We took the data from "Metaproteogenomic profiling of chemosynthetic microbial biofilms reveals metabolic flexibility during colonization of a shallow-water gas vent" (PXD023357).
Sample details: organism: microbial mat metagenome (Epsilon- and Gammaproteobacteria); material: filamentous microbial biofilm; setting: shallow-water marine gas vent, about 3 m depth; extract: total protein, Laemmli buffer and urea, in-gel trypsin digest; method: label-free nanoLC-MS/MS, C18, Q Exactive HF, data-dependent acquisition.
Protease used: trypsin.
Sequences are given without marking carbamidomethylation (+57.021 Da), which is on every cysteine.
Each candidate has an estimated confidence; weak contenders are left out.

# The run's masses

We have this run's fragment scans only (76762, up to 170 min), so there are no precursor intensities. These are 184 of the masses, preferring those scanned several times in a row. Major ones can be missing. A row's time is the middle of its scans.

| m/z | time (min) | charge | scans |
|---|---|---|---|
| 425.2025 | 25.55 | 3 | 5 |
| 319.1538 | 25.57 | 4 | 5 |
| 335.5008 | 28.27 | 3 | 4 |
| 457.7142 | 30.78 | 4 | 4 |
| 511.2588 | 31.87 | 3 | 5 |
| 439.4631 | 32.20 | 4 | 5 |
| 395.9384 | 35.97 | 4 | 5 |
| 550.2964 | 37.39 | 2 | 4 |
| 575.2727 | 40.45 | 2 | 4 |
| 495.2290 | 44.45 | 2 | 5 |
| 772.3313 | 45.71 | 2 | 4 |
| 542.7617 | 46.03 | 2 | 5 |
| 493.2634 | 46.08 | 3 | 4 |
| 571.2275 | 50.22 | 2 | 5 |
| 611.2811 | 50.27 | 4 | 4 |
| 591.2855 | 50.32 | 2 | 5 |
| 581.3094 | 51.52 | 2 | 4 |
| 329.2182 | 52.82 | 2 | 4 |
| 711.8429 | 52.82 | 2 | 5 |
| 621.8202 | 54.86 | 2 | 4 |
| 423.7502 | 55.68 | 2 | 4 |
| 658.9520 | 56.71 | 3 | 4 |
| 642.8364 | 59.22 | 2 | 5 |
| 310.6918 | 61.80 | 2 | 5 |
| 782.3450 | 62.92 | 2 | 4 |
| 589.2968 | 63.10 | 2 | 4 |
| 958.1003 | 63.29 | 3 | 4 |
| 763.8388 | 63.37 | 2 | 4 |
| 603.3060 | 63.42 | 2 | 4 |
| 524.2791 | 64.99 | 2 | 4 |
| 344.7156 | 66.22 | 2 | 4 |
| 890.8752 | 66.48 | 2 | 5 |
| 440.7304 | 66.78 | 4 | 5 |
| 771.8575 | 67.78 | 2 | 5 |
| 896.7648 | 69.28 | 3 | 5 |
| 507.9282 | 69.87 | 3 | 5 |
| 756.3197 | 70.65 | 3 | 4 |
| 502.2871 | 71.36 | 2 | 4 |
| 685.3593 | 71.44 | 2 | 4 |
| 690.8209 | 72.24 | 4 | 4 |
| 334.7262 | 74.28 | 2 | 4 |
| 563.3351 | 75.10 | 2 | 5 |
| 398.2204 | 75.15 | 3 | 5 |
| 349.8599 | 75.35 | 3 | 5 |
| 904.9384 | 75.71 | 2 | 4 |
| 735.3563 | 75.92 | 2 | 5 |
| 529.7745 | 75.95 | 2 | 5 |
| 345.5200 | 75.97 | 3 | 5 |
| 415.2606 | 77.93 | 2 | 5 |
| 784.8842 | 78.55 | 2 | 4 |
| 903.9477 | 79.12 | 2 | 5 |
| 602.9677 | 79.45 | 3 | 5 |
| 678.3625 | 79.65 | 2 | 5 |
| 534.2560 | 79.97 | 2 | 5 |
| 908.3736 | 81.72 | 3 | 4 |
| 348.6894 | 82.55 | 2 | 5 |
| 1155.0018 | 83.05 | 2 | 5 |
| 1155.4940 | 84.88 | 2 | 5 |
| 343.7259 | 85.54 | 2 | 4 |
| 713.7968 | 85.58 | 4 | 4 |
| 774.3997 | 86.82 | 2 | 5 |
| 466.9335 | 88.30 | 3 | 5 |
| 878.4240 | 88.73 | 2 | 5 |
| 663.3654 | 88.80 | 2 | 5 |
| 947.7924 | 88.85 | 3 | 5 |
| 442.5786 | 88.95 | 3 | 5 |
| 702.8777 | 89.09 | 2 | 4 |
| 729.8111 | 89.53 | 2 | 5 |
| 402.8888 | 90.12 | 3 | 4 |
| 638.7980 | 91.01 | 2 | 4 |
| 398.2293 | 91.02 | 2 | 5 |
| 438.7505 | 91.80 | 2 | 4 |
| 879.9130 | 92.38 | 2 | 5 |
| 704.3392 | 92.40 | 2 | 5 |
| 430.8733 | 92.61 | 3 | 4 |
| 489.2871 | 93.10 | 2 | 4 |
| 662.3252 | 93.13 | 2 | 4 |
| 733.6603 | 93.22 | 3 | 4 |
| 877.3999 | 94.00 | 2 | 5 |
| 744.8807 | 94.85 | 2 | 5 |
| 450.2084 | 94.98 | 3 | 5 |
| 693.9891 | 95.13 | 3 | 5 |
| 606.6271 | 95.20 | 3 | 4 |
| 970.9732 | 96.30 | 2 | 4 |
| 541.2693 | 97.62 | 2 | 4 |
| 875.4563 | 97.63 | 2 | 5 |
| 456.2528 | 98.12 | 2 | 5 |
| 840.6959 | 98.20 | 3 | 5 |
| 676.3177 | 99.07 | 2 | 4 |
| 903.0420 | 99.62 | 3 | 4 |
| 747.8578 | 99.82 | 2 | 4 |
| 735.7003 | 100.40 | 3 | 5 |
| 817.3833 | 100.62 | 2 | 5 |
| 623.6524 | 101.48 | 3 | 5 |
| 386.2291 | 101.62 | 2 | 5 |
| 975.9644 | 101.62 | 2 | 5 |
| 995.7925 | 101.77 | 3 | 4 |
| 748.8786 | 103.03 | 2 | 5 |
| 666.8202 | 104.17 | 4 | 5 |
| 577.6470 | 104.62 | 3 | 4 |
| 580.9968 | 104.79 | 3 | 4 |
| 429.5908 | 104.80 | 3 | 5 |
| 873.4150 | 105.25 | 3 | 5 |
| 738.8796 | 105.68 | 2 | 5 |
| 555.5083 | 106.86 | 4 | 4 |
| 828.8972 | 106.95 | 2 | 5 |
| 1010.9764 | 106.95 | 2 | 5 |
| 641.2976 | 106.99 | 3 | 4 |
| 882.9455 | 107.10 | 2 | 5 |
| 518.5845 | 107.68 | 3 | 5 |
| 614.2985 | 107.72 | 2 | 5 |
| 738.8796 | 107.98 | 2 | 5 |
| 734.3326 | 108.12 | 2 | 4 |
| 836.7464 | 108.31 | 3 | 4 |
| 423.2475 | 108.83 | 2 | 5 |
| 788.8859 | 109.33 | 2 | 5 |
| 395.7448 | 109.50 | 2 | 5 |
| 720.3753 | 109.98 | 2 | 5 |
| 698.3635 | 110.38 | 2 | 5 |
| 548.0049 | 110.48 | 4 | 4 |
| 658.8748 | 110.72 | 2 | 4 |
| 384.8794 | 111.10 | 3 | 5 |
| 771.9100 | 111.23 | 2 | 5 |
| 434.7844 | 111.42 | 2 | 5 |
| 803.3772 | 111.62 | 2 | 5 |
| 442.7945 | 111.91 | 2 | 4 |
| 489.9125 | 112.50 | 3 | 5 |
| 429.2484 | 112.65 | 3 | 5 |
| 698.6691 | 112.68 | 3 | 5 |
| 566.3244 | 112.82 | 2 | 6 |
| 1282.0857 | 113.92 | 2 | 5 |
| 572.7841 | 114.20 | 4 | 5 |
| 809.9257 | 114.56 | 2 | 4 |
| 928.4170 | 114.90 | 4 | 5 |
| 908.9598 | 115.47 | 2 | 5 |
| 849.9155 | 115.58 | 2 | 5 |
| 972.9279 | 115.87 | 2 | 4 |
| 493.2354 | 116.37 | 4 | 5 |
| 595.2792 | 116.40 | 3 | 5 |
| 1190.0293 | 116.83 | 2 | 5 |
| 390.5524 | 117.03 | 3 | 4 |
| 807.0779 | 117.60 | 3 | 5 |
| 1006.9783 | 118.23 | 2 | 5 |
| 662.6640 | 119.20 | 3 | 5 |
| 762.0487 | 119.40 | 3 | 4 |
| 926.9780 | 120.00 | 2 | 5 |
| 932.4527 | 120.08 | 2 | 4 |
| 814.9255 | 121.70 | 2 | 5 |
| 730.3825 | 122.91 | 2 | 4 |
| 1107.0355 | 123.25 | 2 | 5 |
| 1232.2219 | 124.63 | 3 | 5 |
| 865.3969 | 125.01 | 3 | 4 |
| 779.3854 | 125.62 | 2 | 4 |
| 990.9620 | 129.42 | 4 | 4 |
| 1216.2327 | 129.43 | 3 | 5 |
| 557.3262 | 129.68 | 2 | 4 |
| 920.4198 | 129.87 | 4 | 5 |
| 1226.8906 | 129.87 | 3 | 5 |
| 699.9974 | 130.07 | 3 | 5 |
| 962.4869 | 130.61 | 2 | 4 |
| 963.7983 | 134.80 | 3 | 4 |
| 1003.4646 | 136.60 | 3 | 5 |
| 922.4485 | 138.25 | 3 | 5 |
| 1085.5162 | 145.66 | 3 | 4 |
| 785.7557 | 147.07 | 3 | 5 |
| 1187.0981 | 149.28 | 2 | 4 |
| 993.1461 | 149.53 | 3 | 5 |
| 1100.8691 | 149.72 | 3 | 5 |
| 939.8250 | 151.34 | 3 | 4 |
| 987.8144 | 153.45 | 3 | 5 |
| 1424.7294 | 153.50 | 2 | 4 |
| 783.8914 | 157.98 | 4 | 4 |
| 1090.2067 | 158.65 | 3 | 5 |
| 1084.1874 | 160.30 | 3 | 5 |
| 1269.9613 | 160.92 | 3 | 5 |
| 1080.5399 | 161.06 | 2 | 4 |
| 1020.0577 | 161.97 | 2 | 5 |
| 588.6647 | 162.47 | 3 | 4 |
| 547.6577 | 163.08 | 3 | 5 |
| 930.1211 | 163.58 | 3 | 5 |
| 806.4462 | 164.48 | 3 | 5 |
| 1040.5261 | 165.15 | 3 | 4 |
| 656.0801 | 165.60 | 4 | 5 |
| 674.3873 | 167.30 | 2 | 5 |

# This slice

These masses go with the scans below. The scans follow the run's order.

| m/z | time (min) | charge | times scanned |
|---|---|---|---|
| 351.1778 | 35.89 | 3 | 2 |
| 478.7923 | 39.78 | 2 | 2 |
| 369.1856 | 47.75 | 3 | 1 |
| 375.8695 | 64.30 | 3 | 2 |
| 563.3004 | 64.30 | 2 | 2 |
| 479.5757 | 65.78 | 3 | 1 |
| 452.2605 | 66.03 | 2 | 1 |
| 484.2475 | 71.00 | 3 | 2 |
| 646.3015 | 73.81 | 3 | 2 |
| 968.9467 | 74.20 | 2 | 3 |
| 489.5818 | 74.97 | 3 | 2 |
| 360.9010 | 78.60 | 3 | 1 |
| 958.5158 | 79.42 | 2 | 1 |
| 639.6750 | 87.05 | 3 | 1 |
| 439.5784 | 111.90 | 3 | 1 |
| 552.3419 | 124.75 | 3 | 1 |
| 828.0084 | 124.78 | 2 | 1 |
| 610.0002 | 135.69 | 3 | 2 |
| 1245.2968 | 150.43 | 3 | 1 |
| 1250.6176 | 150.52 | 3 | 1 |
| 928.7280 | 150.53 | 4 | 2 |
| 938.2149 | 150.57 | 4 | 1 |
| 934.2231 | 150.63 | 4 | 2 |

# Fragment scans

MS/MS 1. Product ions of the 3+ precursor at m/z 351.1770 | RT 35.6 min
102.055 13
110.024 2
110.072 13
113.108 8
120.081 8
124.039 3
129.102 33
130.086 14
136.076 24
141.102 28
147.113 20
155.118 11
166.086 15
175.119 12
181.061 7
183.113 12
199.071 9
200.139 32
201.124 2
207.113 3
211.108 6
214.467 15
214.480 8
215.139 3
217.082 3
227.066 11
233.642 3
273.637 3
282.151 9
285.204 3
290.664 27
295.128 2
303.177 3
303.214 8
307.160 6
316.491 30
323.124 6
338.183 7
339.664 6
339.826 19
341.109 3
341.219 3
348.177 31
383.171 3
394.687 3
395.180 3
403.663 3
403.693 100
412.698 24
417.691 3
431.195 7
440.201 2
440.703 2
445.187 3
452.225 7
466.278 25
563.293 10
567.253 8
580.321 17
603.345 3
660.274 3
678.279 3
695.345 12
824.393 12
Fragment matches:
102.055 → imm. E
129.102 → y1-H2O
130.086 → y1-NH3
136.076 → imm. Y
147.113 → y1
200.139 → a2
211.108 → b2-NH3
233.642 → y3++
282.151 → y4-NH3++
285.204 → y2-H2O
290.664 → y4++
303.214 → y2
339.664 → y5-NH3++
348.177 → y5++
403.693 → y6-H2O++
412.698 → y6++
466.278 → y3
563.293 → y4-NH3
580.321 → y4
695.345 → y5
824.393 → y6
Peptide call: NIEDNYRK
Match confidence: 99%

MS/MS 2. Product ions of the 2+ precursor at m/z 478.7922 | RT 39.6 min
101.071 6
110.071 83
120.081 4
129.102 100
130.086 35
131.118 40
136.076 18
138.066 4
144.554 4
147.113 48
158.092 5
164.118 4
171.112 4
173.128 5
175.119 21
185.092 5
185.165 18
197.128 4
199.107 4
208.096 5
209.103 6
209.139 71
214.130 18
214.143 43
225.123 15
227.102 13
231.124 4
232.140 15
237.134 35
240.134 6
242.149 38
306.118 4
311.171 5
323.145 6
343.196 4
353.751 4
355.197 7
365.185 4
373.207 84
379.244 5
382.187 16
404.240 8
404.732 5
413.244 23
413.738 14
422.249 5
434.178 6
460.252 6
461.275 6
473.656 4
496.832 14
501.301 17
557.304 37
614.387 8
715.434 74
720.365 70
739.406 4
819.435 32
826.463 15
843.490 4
Fragment matches:
101.071 → imm. Q
129.102 → y1-H2O
130.086 → y1-NH3
147.113 → y1
225.123 → b2-NH3
242.149 → b2
343.196 → b3
355.197 → y3-H2O
373.207 → y3
413.244 → y7-H2O++
413.738 → y7-NH3++
422.249 → y7++
501.301 → y4
614.387 → y5
715.434 → y6
826.463 → y7-NH3
843.490 → y7
Peptide call: LQTLKPEK
Match confidence: 99%

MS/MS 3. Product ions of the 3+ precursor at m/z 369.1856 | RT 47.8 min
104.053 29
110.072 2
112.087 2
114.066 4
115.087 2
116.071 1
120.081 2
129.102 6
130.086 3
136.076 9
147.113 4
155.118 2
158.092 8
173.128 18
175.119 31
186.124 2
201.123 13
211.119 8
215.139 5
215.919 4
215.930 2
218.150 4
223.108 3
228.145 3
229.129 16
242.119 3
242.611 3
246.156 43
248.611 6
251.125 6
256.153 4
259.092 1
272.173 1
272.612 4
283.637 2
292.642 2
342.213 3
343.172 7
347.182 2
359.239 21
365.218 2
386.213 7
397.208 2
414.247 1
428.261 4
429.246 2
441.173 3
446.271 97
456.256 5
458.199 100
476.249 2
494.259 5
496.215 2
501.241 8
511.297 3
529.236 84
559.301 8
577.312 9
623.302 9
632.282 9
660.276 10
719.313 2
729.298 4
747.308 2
Fragment matches:
104.053 → imm. M
112.087 → imm. R-NH3
158.092 → y1-NH3
173.128 → int SL-CO
175.119 → y1
201.123 → int SL
211.119 → b2-NH3
228.145 → b2
229.129 → y2-NH3
246.156 → y2
342.213 → y3-NH3
343.172 → b3
359.239 → y3
428.261 → y4-H2O
429.246 → y4-NH3
441.173 → b4-NH3
446.271 → y4
458.199 → b4
501.241 → a5
529.236 → b5
559.301 → y5-H2O
577.312 → y5
632.282 → a6
660.276 → b6
719.313 → a7
729.298 → b7-H2O
747.308 → b7
Peptide call: ARDDAMSLAR
Match confidence: 99%

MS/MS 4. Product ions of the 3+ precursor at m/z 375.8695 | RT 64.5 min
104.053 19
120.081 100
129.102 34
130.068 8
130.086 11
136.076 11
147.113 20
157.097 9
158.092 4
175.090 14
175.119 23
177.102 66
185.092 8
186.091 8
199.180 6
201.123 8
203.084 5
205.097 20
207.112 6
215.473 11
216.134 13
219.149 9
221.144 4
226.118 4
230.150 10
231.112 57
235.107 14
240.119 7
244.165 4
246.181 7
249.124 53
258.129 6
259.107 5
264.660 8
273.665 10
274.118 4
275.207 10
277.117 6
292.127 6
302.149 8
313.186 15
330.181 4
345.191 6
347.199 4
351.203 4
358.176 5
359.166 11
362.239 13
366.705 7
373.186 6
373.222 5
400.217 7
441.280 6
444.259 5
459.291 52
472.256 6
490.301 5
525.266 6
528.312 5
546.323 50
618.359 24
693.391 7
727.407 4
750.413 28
Fragment matches:
120.081 → imm. F
129.102 → y1-H2O
130.086 → y1-NH3
147.113 → y1
157.097 → int VG
177.102 → int GF-CO
185.092 → int SP
205.097 → int GF
207.112 → int FS-CO
216.134 → int SK
221.144 → y4-H2O++
230.150 → y4++
235.107 → int FS
249.124 → a2
259.107 → b2-H2O
264.660 → y5-H2O++
273.665 → y5++
274.118 → int GFS-H2O
275.207 → y2
277.117 → b2
292.127 → int GFS
313.186 → int PSK
347.199 → y6++
358.176 → b3-H2O
362.239 → y3
366.705 → y7-H2O++
400.217 → int SPSK
441.280 → y4-H2O
459.291 → y4
528.312 → y5-H2O
546.323 → y5
693.391 → y6
750.413 → y7
Peptide call: EFVGFSPSKK
Match confidence: 99%

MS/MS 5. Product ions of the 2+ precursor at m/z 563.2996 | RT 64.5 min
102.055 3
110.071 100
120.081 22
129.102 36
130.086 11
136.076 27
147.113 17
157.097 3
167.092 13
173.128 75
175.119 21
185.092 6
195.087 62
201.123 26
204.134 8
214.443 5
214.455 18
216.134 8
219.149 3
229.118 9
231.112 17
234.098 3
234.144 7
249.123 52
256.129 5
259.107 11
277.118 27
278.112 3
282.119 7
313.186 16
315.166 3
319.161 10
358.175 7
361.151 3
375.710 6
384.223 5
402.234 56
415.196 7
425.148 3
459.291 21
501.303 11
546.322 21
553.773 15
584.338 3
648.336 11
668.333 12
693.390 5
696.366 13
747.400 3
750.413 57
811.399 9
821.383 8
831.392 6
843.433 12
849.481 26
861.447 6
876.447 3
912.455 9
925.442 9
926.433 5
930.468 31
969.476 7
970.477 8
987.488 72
The same neutral mass as scan 4, at another charge and at about the same time. The peaks in common include that scan's b2, y1, y4, y5, y6 and y7.
Fragment matches:
102.055 → a1
120.081 → imm. F
129.102 → y1-H2O
130.086 → y1-NH3
147.113 → y1
249.123 → a2
259.107 → b2-H2O
277.118 → b2
313.186 → int PSK
358.175 → b3-H2O
375.710 → y7++
415.196 → b4-H2O
459.291 → y4
546.322 → y5
693.390 → y6
750.413 → y7
849.481 → y8
Peptide call: EFVGFSPSKK
Match confidence: 98%

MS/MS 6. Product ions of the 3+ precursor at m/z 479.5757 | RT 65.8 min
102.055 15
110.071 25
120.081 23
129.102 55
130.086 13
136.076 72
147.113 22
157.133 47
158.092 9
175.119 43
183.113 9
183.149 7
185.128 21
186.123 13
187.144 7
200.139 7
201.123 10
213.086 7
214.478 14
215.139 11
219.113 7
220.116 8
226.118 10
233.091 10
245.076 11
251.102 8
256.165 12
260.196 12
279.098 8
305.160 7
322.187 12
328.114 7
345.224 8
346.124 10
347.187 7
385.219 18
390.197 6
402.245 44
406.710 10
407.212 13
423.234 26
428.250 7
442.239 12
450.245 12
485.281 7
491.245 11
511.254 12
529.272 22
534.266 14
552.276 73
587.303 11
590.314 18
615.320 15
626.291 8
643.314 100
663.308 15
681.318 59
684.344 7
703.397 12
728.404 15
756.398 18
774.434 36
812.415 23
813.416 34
Fragment matches:
102.055 → imm. E
120.081 → b2-NH3++
158.092 → y1-NH3
175.119 → y1
305.160 → y2-NH3
322.187 → y2
385.219 → b3
423.234 → y3
442.239 → b4
529.272 → b5
534.266 → y4-H2O
552.276 → y4
615.320 → a6
626.291 → b6-NH3
643.314 → b6
663.308 → y5-H2O
681.318 → y5
728.404 → a7
756.398 → b7
Peptide call: RVEGSNLEETFR
Match confidence: 99%

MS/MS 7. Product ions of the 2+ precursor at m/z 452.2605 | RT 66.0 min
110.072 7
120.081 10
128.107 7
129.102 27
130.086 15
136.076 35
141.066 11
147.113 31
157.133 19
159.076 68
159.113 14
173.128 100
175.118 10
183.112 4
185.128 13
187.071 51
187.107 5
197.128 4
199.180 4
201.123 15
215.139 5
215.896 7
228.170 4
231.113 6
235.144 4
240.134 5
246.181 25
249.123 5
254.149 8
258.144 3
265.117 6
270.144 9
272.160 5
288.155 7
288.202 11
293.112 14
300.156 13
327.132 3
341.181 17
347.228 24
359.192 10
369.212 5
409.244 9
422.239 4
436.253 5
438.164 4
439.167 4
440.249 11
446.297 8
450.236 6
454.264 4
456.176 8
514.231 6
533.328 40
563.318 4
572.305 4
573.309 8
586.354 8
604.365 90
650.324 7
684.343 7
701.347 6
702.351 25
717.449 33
Fragment matches:
129.102 → y1-H2O
130.086 → y1-NH3
147.113 → y1
157.133 → int AL-CO
159.076 → a2
159.113 → int SV-CO
173.128 → int VT-CO
183.112 → int VT-H2O
185.128 → int AL
187.071 → b2
187.107 → int SV
201.123 → int VT
215.139 → y4-NH3++
228.170 → y2-H2O
240.134 → int ASV-H2O
246.181 → y2
258.144 → int ASV
270.144 → int SVT-H2O
272.160 → a3
288.155 → int SVT
300.156 → b3
347.228 → y3
359.192 → int ASVT
446.297 → y4
533.328 → y5
586.354 → y6-H2O
604.365 → y6
717.449 → y7
Peptide call: DALASVTVK
Match confidence: 98%

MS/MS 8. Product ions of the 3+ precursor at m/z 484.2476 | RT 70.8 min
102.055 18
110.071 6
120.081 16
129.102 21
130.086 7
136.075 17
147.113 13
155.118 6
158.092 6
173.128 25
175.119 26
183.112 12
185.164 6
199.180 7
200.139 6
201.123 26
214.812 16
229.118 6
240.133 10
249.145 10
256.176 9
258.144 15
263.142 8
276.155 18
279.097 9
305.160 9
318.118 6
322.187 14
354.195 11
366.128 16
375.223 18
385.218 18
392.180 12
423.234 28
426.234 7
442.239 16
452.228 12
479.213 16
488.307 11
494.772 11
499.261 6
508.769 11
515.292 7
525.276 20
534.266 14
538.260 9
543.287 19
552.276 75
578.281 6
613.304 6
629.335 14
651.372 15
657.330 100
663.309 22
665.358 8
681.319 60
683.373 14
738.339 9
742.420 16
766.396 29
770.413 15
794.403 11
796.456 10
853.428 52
Fragment matches: no assignments
Peptide call: unassigned

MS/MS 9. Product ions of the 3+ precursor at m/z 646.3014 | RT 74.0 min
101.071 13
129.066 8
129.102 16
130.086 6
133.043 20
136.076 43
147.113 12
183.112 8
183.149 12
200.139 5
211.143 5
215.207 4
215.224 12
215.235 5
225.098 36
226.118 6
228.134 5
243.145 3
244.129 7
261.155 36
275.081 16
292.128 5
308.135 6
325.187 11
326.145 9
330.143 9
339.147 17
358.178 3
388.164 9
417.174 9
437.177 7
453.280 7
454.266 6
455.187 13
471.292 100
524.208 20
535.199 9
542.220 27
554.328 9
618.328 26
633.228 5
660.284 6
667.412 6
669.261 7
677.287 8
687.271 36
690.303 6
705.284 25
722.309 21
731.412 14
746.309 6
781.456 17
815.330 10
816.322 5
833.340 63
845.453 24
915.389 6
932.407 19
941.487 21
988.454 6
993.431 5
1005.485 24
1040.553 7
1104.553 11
Fragment matches:
101.071 → imm. Q
129.102 → y1-H2O
130.086 → y1-NH3
133.043 → imm. C(cam)
136.076 → imm. Y
147.113 → y1
225.098 → b2
243.145 → y2-H2O
244.129 → y2-NH3
261.155 → y2
308.135 → b3-H2O
325.187 → int PIN
326.145 → b3
388.164 → int QVC
437.177 → b4-H2O
453.280 → y4-H2O
454.266 → y4-NH3
455.187 → b4
471.292 → y4
Peptide call: SHTEEYQVCSLMPINK selected as M+1
Match confidence: 80%
Alternatives: SHTEEYQ[Deamidated]VCSLMPINK (prob. 5%)
Deamidation and a 13C precursor both add about 1 Da.

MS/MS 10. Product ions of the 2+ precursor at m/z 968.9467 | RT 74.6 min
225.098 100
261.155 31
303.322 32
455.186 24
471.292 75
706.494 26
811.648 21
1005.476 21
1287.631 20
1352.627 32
Fragment matches:
225.098 → b2
261.155 → y2
455.186 → b4
471.292 → y4
Peptide call: SHTEEYQVCSLMPINK selected as M+1
Match confidence: 55%
Alternatives: SHTEEYQ[Deamidated]VCSLMPINK (prob. 25%)
Deamidation and a 13C precursor both add about 1 Da.

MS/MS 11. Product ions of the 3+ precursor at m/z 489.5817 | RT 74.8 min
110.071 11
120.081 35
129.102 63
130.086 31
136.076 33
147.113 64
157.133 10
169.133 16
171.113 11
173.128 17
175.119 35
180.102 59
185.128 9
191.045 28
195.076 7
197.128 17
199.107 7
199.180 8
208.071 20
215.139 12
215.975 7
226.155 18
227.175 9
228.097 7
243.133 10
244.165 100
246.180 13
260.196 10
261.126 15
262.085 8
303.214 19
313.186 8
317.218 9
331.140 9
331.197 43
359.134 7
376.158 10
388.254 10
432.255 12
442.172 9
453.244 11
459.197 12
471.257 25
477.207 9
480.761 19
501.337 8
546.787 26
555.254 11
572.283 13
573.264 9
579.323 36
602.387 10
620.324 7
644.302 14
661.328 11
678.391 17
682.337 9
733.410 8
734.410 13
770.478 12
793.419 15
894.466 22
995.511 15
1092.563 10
Fragment matches:
120.081 → imm. F
175.119 → y1
197.128 → b2-CH4SO
261.126 → b2
303.214 → y2
359.134 → int M[Oxidation]NP
432.255 → y3
546.787 → y9++
555.254 → b5-H2O
573.264 → b5
579.323 → y4
678.391 → y5
793.419 → y6
894.466 → y7
995.511 → y8
1092.563 → y9
Peptide call: LM[Oxidation]NPTTDVFEKR
Match confidence: 80%
Alternatives: IM[Oxidation]NPTTDVFEKR (prob. 20%)
Leucine and isoleucine cannot be told apart here.

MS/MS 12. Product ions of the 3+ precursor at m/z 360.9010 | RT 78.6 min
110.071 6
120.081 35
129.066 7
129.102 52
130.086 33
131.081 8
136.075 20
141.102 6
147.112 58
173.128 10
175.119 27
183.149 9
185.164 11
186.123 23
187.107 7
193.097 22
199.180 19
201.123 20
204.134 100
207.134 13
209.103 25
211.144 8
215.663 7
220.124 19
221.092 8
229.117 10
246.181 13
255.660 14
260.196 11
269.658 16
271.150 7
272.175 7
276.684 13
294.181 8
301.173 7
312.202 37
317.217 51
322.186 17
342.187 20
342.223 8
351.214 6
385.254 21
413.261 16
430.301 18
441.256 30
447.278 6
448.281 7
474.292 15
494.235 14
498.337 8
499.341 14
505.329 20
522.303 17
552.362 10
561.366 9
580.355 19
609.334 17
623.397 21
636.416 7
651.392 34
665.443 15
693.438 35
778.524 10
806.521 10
Fragment matches:
129.066 → b2
129.102 → y1-H2O
130.086 → y1-NH3
147.112 → y1
186.123 → y2-H2O
187.107 → y2-NH3
204.134 → y2
269.658 → b6++
271.150 → int GGR
317.217 → y3
342.187 → b4
413.261 → a5
430.301 → y4
441.256 → b5
505.329 → y10++
623.397 → a7
651.392 → b7
Peptide call: AGGRVPLIIGK
Match confidence: 99%

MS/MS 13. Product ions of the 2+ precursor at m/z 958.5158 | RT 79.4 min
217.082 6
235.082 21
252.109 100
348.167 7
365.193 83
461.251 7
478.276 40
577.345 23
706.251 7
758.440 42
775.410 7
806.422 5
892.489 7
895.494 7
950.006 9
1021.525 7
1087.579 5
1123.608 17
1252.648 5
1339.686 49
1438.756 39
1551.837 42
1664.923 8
Fragment matches:
217.082 → int SE
235.082 → b2-NH3
252.109 → b2
348.167 → b3-NH3
365.193 → b3
461.251 → b4-NH3
478.276 → b4
577.345 → b5
758.440 → y8
775.410 → b7-H2O
806.422 → b15++
892.489 → b8
895.494 → y9
950.006 → prec-NH3++
1021.525 → b9
1123.608 → y11
1252.648 → y12
1339.686 → y13
1438.756 → y14
1551.837 → y15
1664.923 → y16
Peptide call: NHIIVSEVEHPATIASAK
Match confidence: 99%

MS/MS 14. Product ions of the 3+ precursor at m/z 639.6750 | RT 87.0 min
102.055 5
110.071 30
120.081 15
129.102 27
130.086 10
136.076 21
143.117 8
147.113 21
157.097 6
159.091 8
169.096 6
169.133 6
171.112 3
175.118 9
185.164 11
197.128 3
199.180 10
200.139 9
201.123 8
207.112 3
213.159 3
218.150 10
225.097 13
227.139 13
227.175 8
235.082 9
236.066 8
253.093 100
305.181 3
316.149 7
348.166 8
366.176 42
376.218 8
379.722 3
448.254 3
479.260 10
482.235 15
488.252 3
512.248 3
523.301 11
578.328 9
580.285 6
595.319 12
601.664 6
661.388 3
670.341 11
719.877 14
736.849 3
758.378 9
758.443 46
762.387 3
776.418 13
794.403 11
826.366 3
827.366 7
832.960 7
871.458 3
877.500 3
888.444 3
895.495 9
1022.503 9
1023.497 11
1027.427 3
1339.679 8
Relative to scan 13, this peptide measures about 0.99 Da heavier. The peaks in common include scan 13's y8, y9 and y13. Shifted by that mass: that scan's b2 to 253.093, b3 to 366.176, b4 to 479.260, b5 to 578.328, b9 to 1022.503.
Fragment matches:
102.055 → imm. E
110.071 → imm. H
129.102 → y1-H2O
130.086 → y1-NH3
147.113 → y1
169.096 → int PA
185.164 → int IV-CO
199.180 → int II-CO
200.139 → y2-H2O
201.123 → y2-NH3
213.159 → int IV
218.150 → y2
225.097 → a2
227.175 → int II
235.082 → b2-H2O
236.066 → b2-NH3
253.093 → b2
305.181 → y3
316.149 → int VSE
348.166 → b3-H2O
366.176 → b3
376.218 → y4
379.722 → y8++
448.254 → y9++
479.260 → b4
578.328 → b5
580.285 → b10++
661.388 → y7
670.341 → y13++
719.877 → y14++
758.443 → y8
762.387 → b14-H2O++
776.418 → y15++
794.403 → b7
832.960 → y16++
895.495 → y9
1022.503 → b9
1339.679 → y13
Peptide call: N[Deamidated]HIIVSEVEHPATIASAK
Match confidence: 98%

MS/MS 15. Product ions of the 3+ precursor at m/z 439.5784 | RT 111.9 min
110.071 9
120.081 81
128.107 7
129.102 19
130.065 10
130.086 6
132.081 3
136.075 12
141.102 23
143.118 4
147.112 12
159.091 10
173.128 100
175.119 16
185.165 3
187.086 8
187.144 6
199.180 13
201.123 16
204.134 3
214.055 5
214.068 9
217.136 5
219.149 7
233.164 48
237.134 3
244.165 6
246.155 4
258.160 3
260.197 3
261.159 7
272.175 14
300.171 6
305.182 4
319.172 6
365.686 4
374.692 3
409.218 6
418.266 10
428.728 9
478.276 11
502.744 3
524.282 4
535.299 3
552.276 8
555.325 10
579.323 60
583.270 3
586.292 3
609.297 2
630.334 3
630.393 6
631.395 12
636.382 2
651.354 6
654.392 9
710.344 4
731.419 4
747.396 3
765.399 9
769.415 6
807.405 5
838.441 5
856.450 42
Fragment matches:
110.071 → imm. H
120.081 → imm. F
129.102 → y1-H2O
130.086 → y1-NH3
147.112 → y1
173.128 → a2
201.123 → b2
233.164 → int IF-CO
237.134 → int VH
261.159 → int IF
305.182 → y3
409.218 → int HLGT
418.266 → y4
428.728 → y8++
555.325 → y5
636.382 → y6-H2O
654.392 → y6
769.415 → y7
838.441 → y8-H2O
856.450 → y8
Peptide call: SIFISDVHLGTK
Match confidence: 99%

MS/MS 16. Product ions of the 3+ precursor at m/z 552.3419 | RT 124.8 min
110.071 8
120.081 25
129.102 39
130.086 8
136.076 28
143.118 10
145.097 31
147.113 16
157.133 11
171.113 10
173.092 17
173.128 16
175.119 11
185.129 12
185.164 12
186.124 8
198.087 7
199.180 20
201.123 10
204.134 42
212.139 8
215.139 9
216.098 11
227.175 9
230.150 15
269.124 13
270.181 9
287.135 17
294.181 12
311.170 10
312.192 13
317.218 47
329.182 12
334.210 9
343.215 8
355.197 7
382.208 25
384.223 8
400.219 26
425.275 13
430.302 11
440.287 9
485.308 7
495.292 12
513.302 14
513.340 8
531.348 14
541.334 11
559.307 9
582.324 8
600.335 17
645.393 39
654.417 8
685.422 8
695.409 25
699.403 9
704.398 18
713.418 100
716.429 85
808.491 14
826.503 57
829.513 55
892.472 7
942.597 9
Fragment matches:
129.102 → y1-H2O
130.086 → y1-NH3
143.118 → int IG-CO
145.097 → a2
147.113 → y1
157.133 → int IA-CO
171.113 → int IG
173.092 → b2
185.129 → int IA
186.124 → y2-H2O
198.087 → int NT-H2O
199.180 → int II-CO
204.134 → y2
212.139 → int TK-H2O
215.139 → int TI
216.098 → int NT
227.175 → int II
230.150 → int TK
269.124 → int ANT-H2O
287.135 → int ANT
294.181 → int PTI-H2O
311.170 → int NTI-H2O
312.192 → int PTI
317.218 → y3
329.182 → int NTI
384.223 → b4-H2O
400.219 → int IANT
425.275 → int PTII
430.302 → y4
440.287 → int KPTI
513.340 → y5-H2O
531.348 → y5
582.324 → b6-H2O
600.335 → b6
645.393 → y6
685.422 → a7
695.409 → b7-H2O
699.403 → y7-NH3
713.418 → b7
716.429 → y7
808.491 → b8-H2O
826.503 → b8
829.513 → y8
942.597 → y9
Peptide call: TATKPTIIIANTIIGK
Match confidence: 99%

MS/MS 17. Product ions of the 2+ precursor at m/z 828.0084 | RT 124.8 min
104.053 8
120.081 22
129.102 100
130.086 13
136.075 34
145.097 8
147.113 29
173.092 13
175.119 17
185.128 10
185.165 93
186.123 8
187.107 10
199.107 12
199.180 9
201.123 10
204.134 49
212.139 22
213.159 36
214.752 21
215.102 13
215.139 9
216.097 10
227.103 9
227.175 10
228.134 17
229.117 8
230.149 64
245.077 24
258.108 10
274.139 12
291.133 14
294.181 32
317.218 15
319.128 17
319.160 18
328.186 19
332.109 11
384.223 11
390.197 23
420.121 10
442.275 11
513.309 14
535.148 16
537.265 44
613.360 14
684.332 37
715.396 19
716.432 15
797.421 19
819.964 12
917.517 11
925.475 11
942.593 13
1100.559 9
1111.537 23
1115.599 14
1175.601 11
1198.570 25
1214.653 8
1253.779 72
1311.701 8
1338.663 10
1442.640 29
Same neutral mass as scan 16, in a different charge state and at about the same time. The peaks in common include that scan's b2, y1, y2, y3, y7 and y9.
Fragment matches:
129.102 → y1-H2O
130.086 → y1-NH3
145.097 → a2
147.113 → y1
173.092 → b2
186.123 → y2-H2O
187.107 → y2-NH3
204.134 → y2
274.139 → b3
317.218 → y3
384.223 → b4-H2O
613.360 → b12++
716.432 → y7
942.593 → y9
1253.779 → y12
Peptide call: TATKPTIIIANTIIGK
Match confidence: 99%

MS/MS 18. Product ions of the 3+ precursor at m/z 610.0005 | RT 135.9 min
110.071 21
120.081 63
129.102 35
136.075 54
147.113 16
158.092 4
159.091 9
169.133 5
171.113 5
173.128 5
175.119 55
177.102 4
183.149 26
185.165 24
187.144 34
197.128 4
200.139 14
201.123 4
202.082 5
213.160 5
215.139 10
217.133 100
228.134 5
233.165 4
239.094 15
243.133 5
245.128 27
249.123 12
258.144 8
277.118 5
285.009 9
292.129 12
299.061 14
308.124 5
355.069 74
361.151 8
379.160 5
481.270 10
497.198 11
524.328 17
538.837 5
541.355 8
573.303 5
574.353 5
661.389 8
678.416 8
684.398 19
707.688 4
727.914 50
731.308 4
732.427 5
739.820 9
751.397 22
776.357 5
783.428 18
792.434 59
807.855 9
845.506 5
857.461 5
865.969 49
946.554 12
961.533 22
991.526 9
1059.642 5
Fragment matches:
110.071 → imm. H
120.081 → imm. F
136.075 → imm. Y
158.092 → y1-NH3
175.119 → y1
187.144 → int IT-CO
197.128 → int IT-H2O
215.139 → int IT
217.133 → a2
245.128 → b2
249.123 → int FE-CO
277.118 → int FE
292.129 → int GYA
308.124 → int SGY
379.160 → int SGYA
524.328 → y4-NH3
538.837 → y9++
541.355 → y4
574.353 → y10++
661.389 → y5-NH3
678.416 → y5
684.398 → y12++
727.914 → y13++
732.427 → y6-NH3
783.428 → y14-H2O++
792.434 → y14++
845.506 → y7-NH3
857.461 → y15-NH3++
865.969 → y15++
946.554 → y8-NH3
1059.642 → y9-NH3
Peptide call: PFESGYAITLAHPLRR
Match confidence: 99%

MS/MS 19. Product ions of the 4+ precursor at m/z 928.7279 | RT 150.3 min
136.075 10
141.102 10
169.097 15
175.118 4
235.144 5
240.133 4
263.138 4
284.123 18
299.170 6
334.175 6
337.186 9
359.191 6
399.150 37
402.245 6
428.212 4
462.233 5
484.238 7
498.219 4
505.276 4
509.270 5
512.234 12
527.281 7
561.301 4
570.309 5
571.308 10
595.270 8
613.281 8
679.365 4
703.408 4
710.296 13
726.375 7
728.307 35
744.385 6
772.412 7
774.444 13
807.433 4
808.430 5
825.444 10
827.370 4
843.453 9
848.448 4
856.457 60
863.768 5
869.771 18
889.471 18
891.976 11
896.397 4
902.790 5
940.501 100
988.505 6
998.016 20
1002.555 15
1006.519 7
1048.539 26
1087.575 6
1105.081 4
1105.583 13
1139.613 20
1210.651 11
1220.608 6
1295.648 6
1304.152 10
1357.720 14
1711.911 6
Fragment matches:
136.075 → imm. Y
141.102 → int PA-CO
169.097 → int PA
175.118 → y1
235.144 → int VY-CO
240.133 → b3-H2O
263.138 → int VY
284.123 → int PAD
299.170 → int VQA
334.175 → int AVY
337.186 → int PAPA
359.191 → b4
399.150 → int PADD
402.245 → y3
428.212 → b5-H2O
462.233 → int QAVY
512.234 → int PADDL
527.281 → b6-H2O
561.301 → y10-H2O++
570.309 → y10++
571.308 → y16+++
613.281 → int PADDLT
679.365 → y12++
703.408 → y6
726.375 → b8-H2O
744.385 → b8
772.412 → y14++
774.444 → y7
825.444 → b9-H2O
843.453 → b9
856.457 → y16++
869.771 → y25+++
889.471 → y8
891.976 → y17++
902.790 → y26+++
940.501 → y18++
988.505 → b10-H2O
998.016 → y19++
1002.555 → y9
1006.519 → b10
1048.539 → y20++
1087.575 → b11-H2O
1105.081 → y21++
1105.583 → b11
1139.613 → y10
1210.651 → y11
1295.648 → y25-NH3++
1304.152 → y25++
1357.720 → y12
1711.911 → y16
Peptide call: GSITSVQAVYVPADDLTDPAPASVFAHLDATTVLNR
Match confidence: 99%

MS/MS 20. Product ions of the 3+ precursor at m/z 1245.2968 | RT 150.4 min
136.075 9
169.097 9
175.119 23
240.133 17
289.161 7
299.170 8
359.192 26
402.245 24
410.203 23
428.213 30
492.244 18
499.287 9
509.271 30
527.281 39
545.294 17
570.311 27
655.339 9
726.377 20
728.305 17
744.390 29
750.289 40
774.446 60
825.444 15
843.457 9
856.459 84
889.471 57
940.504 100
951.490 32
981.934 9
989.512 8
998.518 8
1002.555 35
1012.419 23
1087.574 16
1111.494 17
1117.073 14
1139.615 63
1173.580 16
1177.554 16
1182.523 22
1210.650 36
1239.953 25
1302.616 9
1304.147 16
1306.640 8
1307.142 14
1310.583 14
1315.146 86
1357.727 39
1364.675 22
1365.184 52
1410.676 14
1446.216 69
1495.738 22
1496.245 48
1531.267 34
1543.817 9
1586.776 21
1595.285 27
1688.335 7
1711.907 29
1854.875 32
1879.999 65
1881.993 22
Against scan 19, this peptide measures about 21.99 Da heavier. Recurring here: scan 19's y9, y10, y10++, y11, y12, y16, y16++ and y18++. Shifted by that mass, divided by the ion's charge: that scan's y25++ to 1315.146.
Fragment matches:
136.075 → imm. Y
169.097 → int PA
175.119 → y1
240.133 → b3-H2O
289.161 → y2
299.170 → int VQA
359.192 → b4
402.245 → y3
428.213 → b5-H2O
527.281 → b6-H2O
545.294 → b6
570.311 → y10++
655.339 → b7-H2O
726.377 → b8-H2O
744.390 → b8
774.446 → y7
825.444 → b9-H2O
843.457 → b9
856.459 → y16++
889.471 → y8
940.504 → y18++
1002.555 → y9
1087.574 → b11-H2O
1139.615 → y10
1173.580 → y22++
1210.650 → y11
1306.640 → y25-NH3++
1307.142 → y25-NH3++ isotope
1315.146 → y25++
1357.727 → y12
1364.675 → y26++
1365.184 → y26++ isotope
1446.216 → y27++
1495.738 → y28++
1496.245 → y28++ isotope
1531.267 → y29++
1543.817 → y14
1586.776 → y30-NH3++
1595.285 → y30++
1688.335 → y32++
1711.907 → y16
1854.875 → b18
1879.999 → y18
Peptide call: GSITSVQAVYVPADDLTDPAPASVFAHLDATTVLNR with a sodium ion in place of a proton (+21.982 Da) (unlocalised)
Match confidence: 90%

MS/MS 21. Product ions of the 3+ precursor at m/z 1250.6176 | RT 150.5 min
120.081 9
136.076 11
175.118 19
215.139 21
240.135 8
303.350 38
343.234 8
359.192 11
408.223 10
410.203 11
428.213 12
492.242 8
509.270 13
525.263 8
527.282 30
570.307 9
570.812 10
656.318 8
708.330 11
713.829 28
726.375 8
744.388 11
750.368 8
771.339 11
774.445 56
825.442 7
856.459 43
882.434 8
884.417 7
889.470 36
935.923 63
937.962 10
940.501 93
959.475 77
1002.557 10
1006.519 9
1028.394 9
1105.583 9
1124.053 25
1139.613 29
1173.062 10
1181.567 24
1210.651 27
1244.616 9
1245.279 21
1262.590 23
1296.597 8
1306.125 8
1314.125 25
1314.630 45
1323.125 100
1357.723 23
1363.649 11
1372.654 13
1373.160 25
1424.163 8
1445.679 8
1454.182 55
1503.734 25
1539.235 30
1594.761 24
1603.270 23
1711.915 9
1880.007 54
Relative to scan 19, the neutral mass is about 37.95 Da heavier. The peaks in common include scan 19's y9, y10, y10++, y11, y12, y16, y16++ and y18++. Moved by the same mass, divided by the ion's charge: that scan's y21++ to 1124.053, y25++ to 1323.125.
Fragment matches:
120.081 → imm. F
136.076 → imm. Y
175.118 → y1
215.139 → int IT
240.135 → b3-H2O
359.192 → b4
428.213 → b5-H2O
527.282 → b6-H2O
570.307 → y10++
570.812 → y10++ isotope
656.318 → b7-NH3
726.375 → b8-H2O
744.388 → b8
774.445 → y7
825.442 → b9-H2O
856.459 → y16++
889.470 → y8
940.501 → y18++
1002.557 → y9
1006.519 → b10
1105.583 → b11
1124.053 → y21++
1139.613 → y10
1173.062 → y22-NH3++
1181.567 → y22++
1210.651 → y11
1244.616 → prec-H2O+++
1314.125 → y25-H2O++
1314.630 → y25-H2O++ isotope
1323.125 → y25++
1357.723 → y12
1363.649 → y26-H2O++
1372.654 → y26++
1373.160 → y26++ isotope
1445.679 → y27-NH3++
1454.182 → y27++
1503.734 → b15
1539.235 → y29++
1594.761 → y30-NH3++
1603.270 → y30++
1711.915 → y16
1880.007 → y18
Peptide call: GSITSVQAVYVPADDLTDPAPASVFAHLDATTVLNR with a calcium ion in place of two protons (+37.947 Da) (unlocalised)
Match confidence: 90%

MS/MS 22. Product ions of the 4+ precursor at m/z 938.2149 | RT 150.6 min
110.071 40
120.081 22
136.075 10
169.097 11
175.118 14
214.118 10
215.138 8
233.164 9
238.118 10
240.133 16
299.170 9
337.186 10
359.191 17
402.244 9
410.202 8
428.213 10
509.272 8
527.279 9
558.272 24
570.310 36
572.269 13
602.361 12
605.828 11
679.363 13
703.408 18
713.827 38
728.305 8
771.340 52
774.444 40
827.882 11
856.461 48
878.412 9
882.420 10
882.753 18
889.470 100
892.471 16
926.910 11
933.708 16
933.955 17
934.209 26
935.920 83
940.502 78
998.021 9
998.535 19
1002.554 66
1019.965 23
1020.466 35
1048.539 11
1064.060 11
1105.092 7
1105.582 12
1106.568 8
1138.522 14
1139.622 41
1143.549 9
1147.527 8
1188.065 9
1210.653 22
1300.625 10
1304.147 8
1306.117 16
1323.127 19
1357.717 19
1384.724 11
Fragment matches:
110.071 → imm. H
120.081 → imm. F
136.075 → imm. Y
169.097 → int PA
175.118 → y1
215.138 → int IT
240.133 → b3-H2O
299.170 → int VQA
337.186 → int PAPA
359.191 → b4
402.244 → y3
428.213 → b5-H2O
527.279 → b6-H2O
570.310 → y10++
602.361 → y5
605.828 → y11++
679.363 → y12++
703.408 → y6
774.444 → y7
856.461 → y16++
882.420 → y25+++
882.753 → y25+++ isotope
889.470 → y8
933.708 → prec-H2O++++
933.955 → prec-NH3++++
934.209 → prec-NH3++++ isotope
940.502 → y18++
998.021 → y19++
1002.554 → y9
1048.539 → y20++
1105.582 → b11
1139.622 → y10
1210.653 → y11
1323.127 → y25++
1357.717 → y12
Peptide call: GSITSVQAVYVPADDLTDPAPASVFAHLDATTVLNR + a calcium ion in place of two protons (+37.947 Da) (site open)
Match confidence: 40%

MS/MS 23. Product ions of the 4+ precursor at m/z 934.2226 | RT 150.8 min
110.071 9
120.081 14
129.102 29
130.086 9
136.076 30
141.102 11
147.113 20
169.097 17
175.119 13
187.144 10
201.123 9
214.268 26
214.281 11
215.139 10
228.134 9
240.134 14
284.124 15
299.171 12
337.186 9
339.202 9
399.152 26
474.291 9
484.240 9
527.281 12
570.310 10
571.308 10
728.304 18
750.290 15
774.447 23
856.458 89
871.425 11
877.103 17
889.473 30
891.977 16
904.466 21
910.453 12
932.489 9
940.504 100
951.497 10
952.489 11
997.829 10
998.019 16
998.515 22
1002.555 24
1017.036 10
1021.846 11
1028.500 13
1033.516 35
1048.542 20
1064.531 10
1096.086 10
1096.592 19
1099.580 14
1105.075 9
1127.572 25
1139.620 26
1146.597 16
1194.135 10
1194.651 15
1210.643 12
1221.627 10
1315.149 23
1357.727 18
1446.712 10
Fragment matches:
110.071 → imm. H
120.081 → imm. F
136.076 → imm. Y
141.102 → int PA-CO
169.097 → int PA
175.119 → y1
187.144 → int IT-CO
201.123 → int SI
215.139 → int IT
228.134 → int VQ
240.134 → b3-H2O
284.124 → int DPA
299.171 → int VQA
337.186 → int PAPA
527.281 → b6-H2O
570.310 → y10++
571.308 → y16+++
774.447 → y7
856.458 → y16++
877.103 → y25+++
889.473 → y8
891.977 → y17++
940.504 → y18++
998.019 → y19++
998.515 → y19++ isotope
1002.555 → y9
1048.542 → y20++
1096.086 → y21-H2O++
1096.592 → y21-H2O++ isotope
1105.075 → y21++
1139.620 → y10
1210.643 → y11
1315.149 → y25++
1357.727 → y12
Peptide call: GSITSVQAVYVPADDLTDPAPASVFAHLDATTVLNR + a sodium ion in place of a proton (+21.982 Da) (site open)
Match confidence: 40%

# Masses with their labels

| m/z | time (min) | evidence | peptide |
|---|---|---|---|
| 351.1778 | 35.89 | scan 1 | NIEDNYRK |
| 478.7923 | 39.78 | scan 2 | LQTLKPEK |
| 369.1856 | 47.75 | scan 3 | ARDDAMSLAR |
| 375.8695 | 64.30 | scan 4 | EFVGFSPSKK |
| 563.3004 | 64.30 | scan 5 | EFVGFSPSKK |
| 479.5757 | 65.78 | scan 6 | RVEGSNLEETFR |
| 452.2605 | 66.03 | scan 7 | DALASVTVK |
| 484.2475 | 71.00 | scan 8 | unknown |
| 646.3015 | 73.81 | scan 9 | SHTEEYQVCSLMPINK selected as M+1 (uncertain) |
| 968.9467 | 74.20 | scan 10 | SHTEEYQVCSLMPINK selected as M+1 (uncertain) |
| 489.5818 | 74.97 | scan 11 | LM[Oxidation]NPTTDVFEKR (I or L uncertain) |
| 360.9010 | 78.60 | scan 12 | AGGRVPLIIGK |
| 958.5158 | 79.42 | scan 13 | NHIIVSEVEHPATIASAK |
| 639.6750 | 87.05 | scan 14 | N[Deamidated]HIIVSEVEHPATIASAK |
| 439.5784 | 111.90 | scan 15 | SIFISDVHLGTK |
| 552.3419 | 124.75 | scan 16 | TATKPTIIIANTIIGK |
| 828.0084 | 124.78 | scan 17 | TATKPTIIIANTIIGK |
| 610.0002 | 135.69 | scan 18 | PFESGYAITLAHPLRR |
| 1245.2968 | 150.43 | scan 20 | GSITSVQAVYVPADDLTDPAPASVFAHLDATTVLNR plus a sodium ion in place of a proton (+21.982 Da), site not determined |
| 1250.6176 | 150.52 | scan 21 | GSITSVQAVYVPADDLTDPAPASVFAHLDATTVLNR + a calcium ion in place of two protons (+37.947 Da) (site open) |
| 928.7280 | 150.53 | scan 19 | GSITSVQAVYVPADDLTDPAPASVFAHLDATTVLNR |
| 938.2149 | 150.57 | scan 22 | GSITSVQAVYVPADDLTDPAPASVFAHLDATTVLNR, carrying a calcium ion in place of two protons (+37.947 Da) at an undetermined site (only a guess) |
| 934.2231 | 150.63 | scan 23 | GSITSVQAVYVPADDLTDPAPASVFAHLDATTVLNR and a sodium ion in place of a proton (+21.982 Da), position not fixed by the fragments (only a guess) |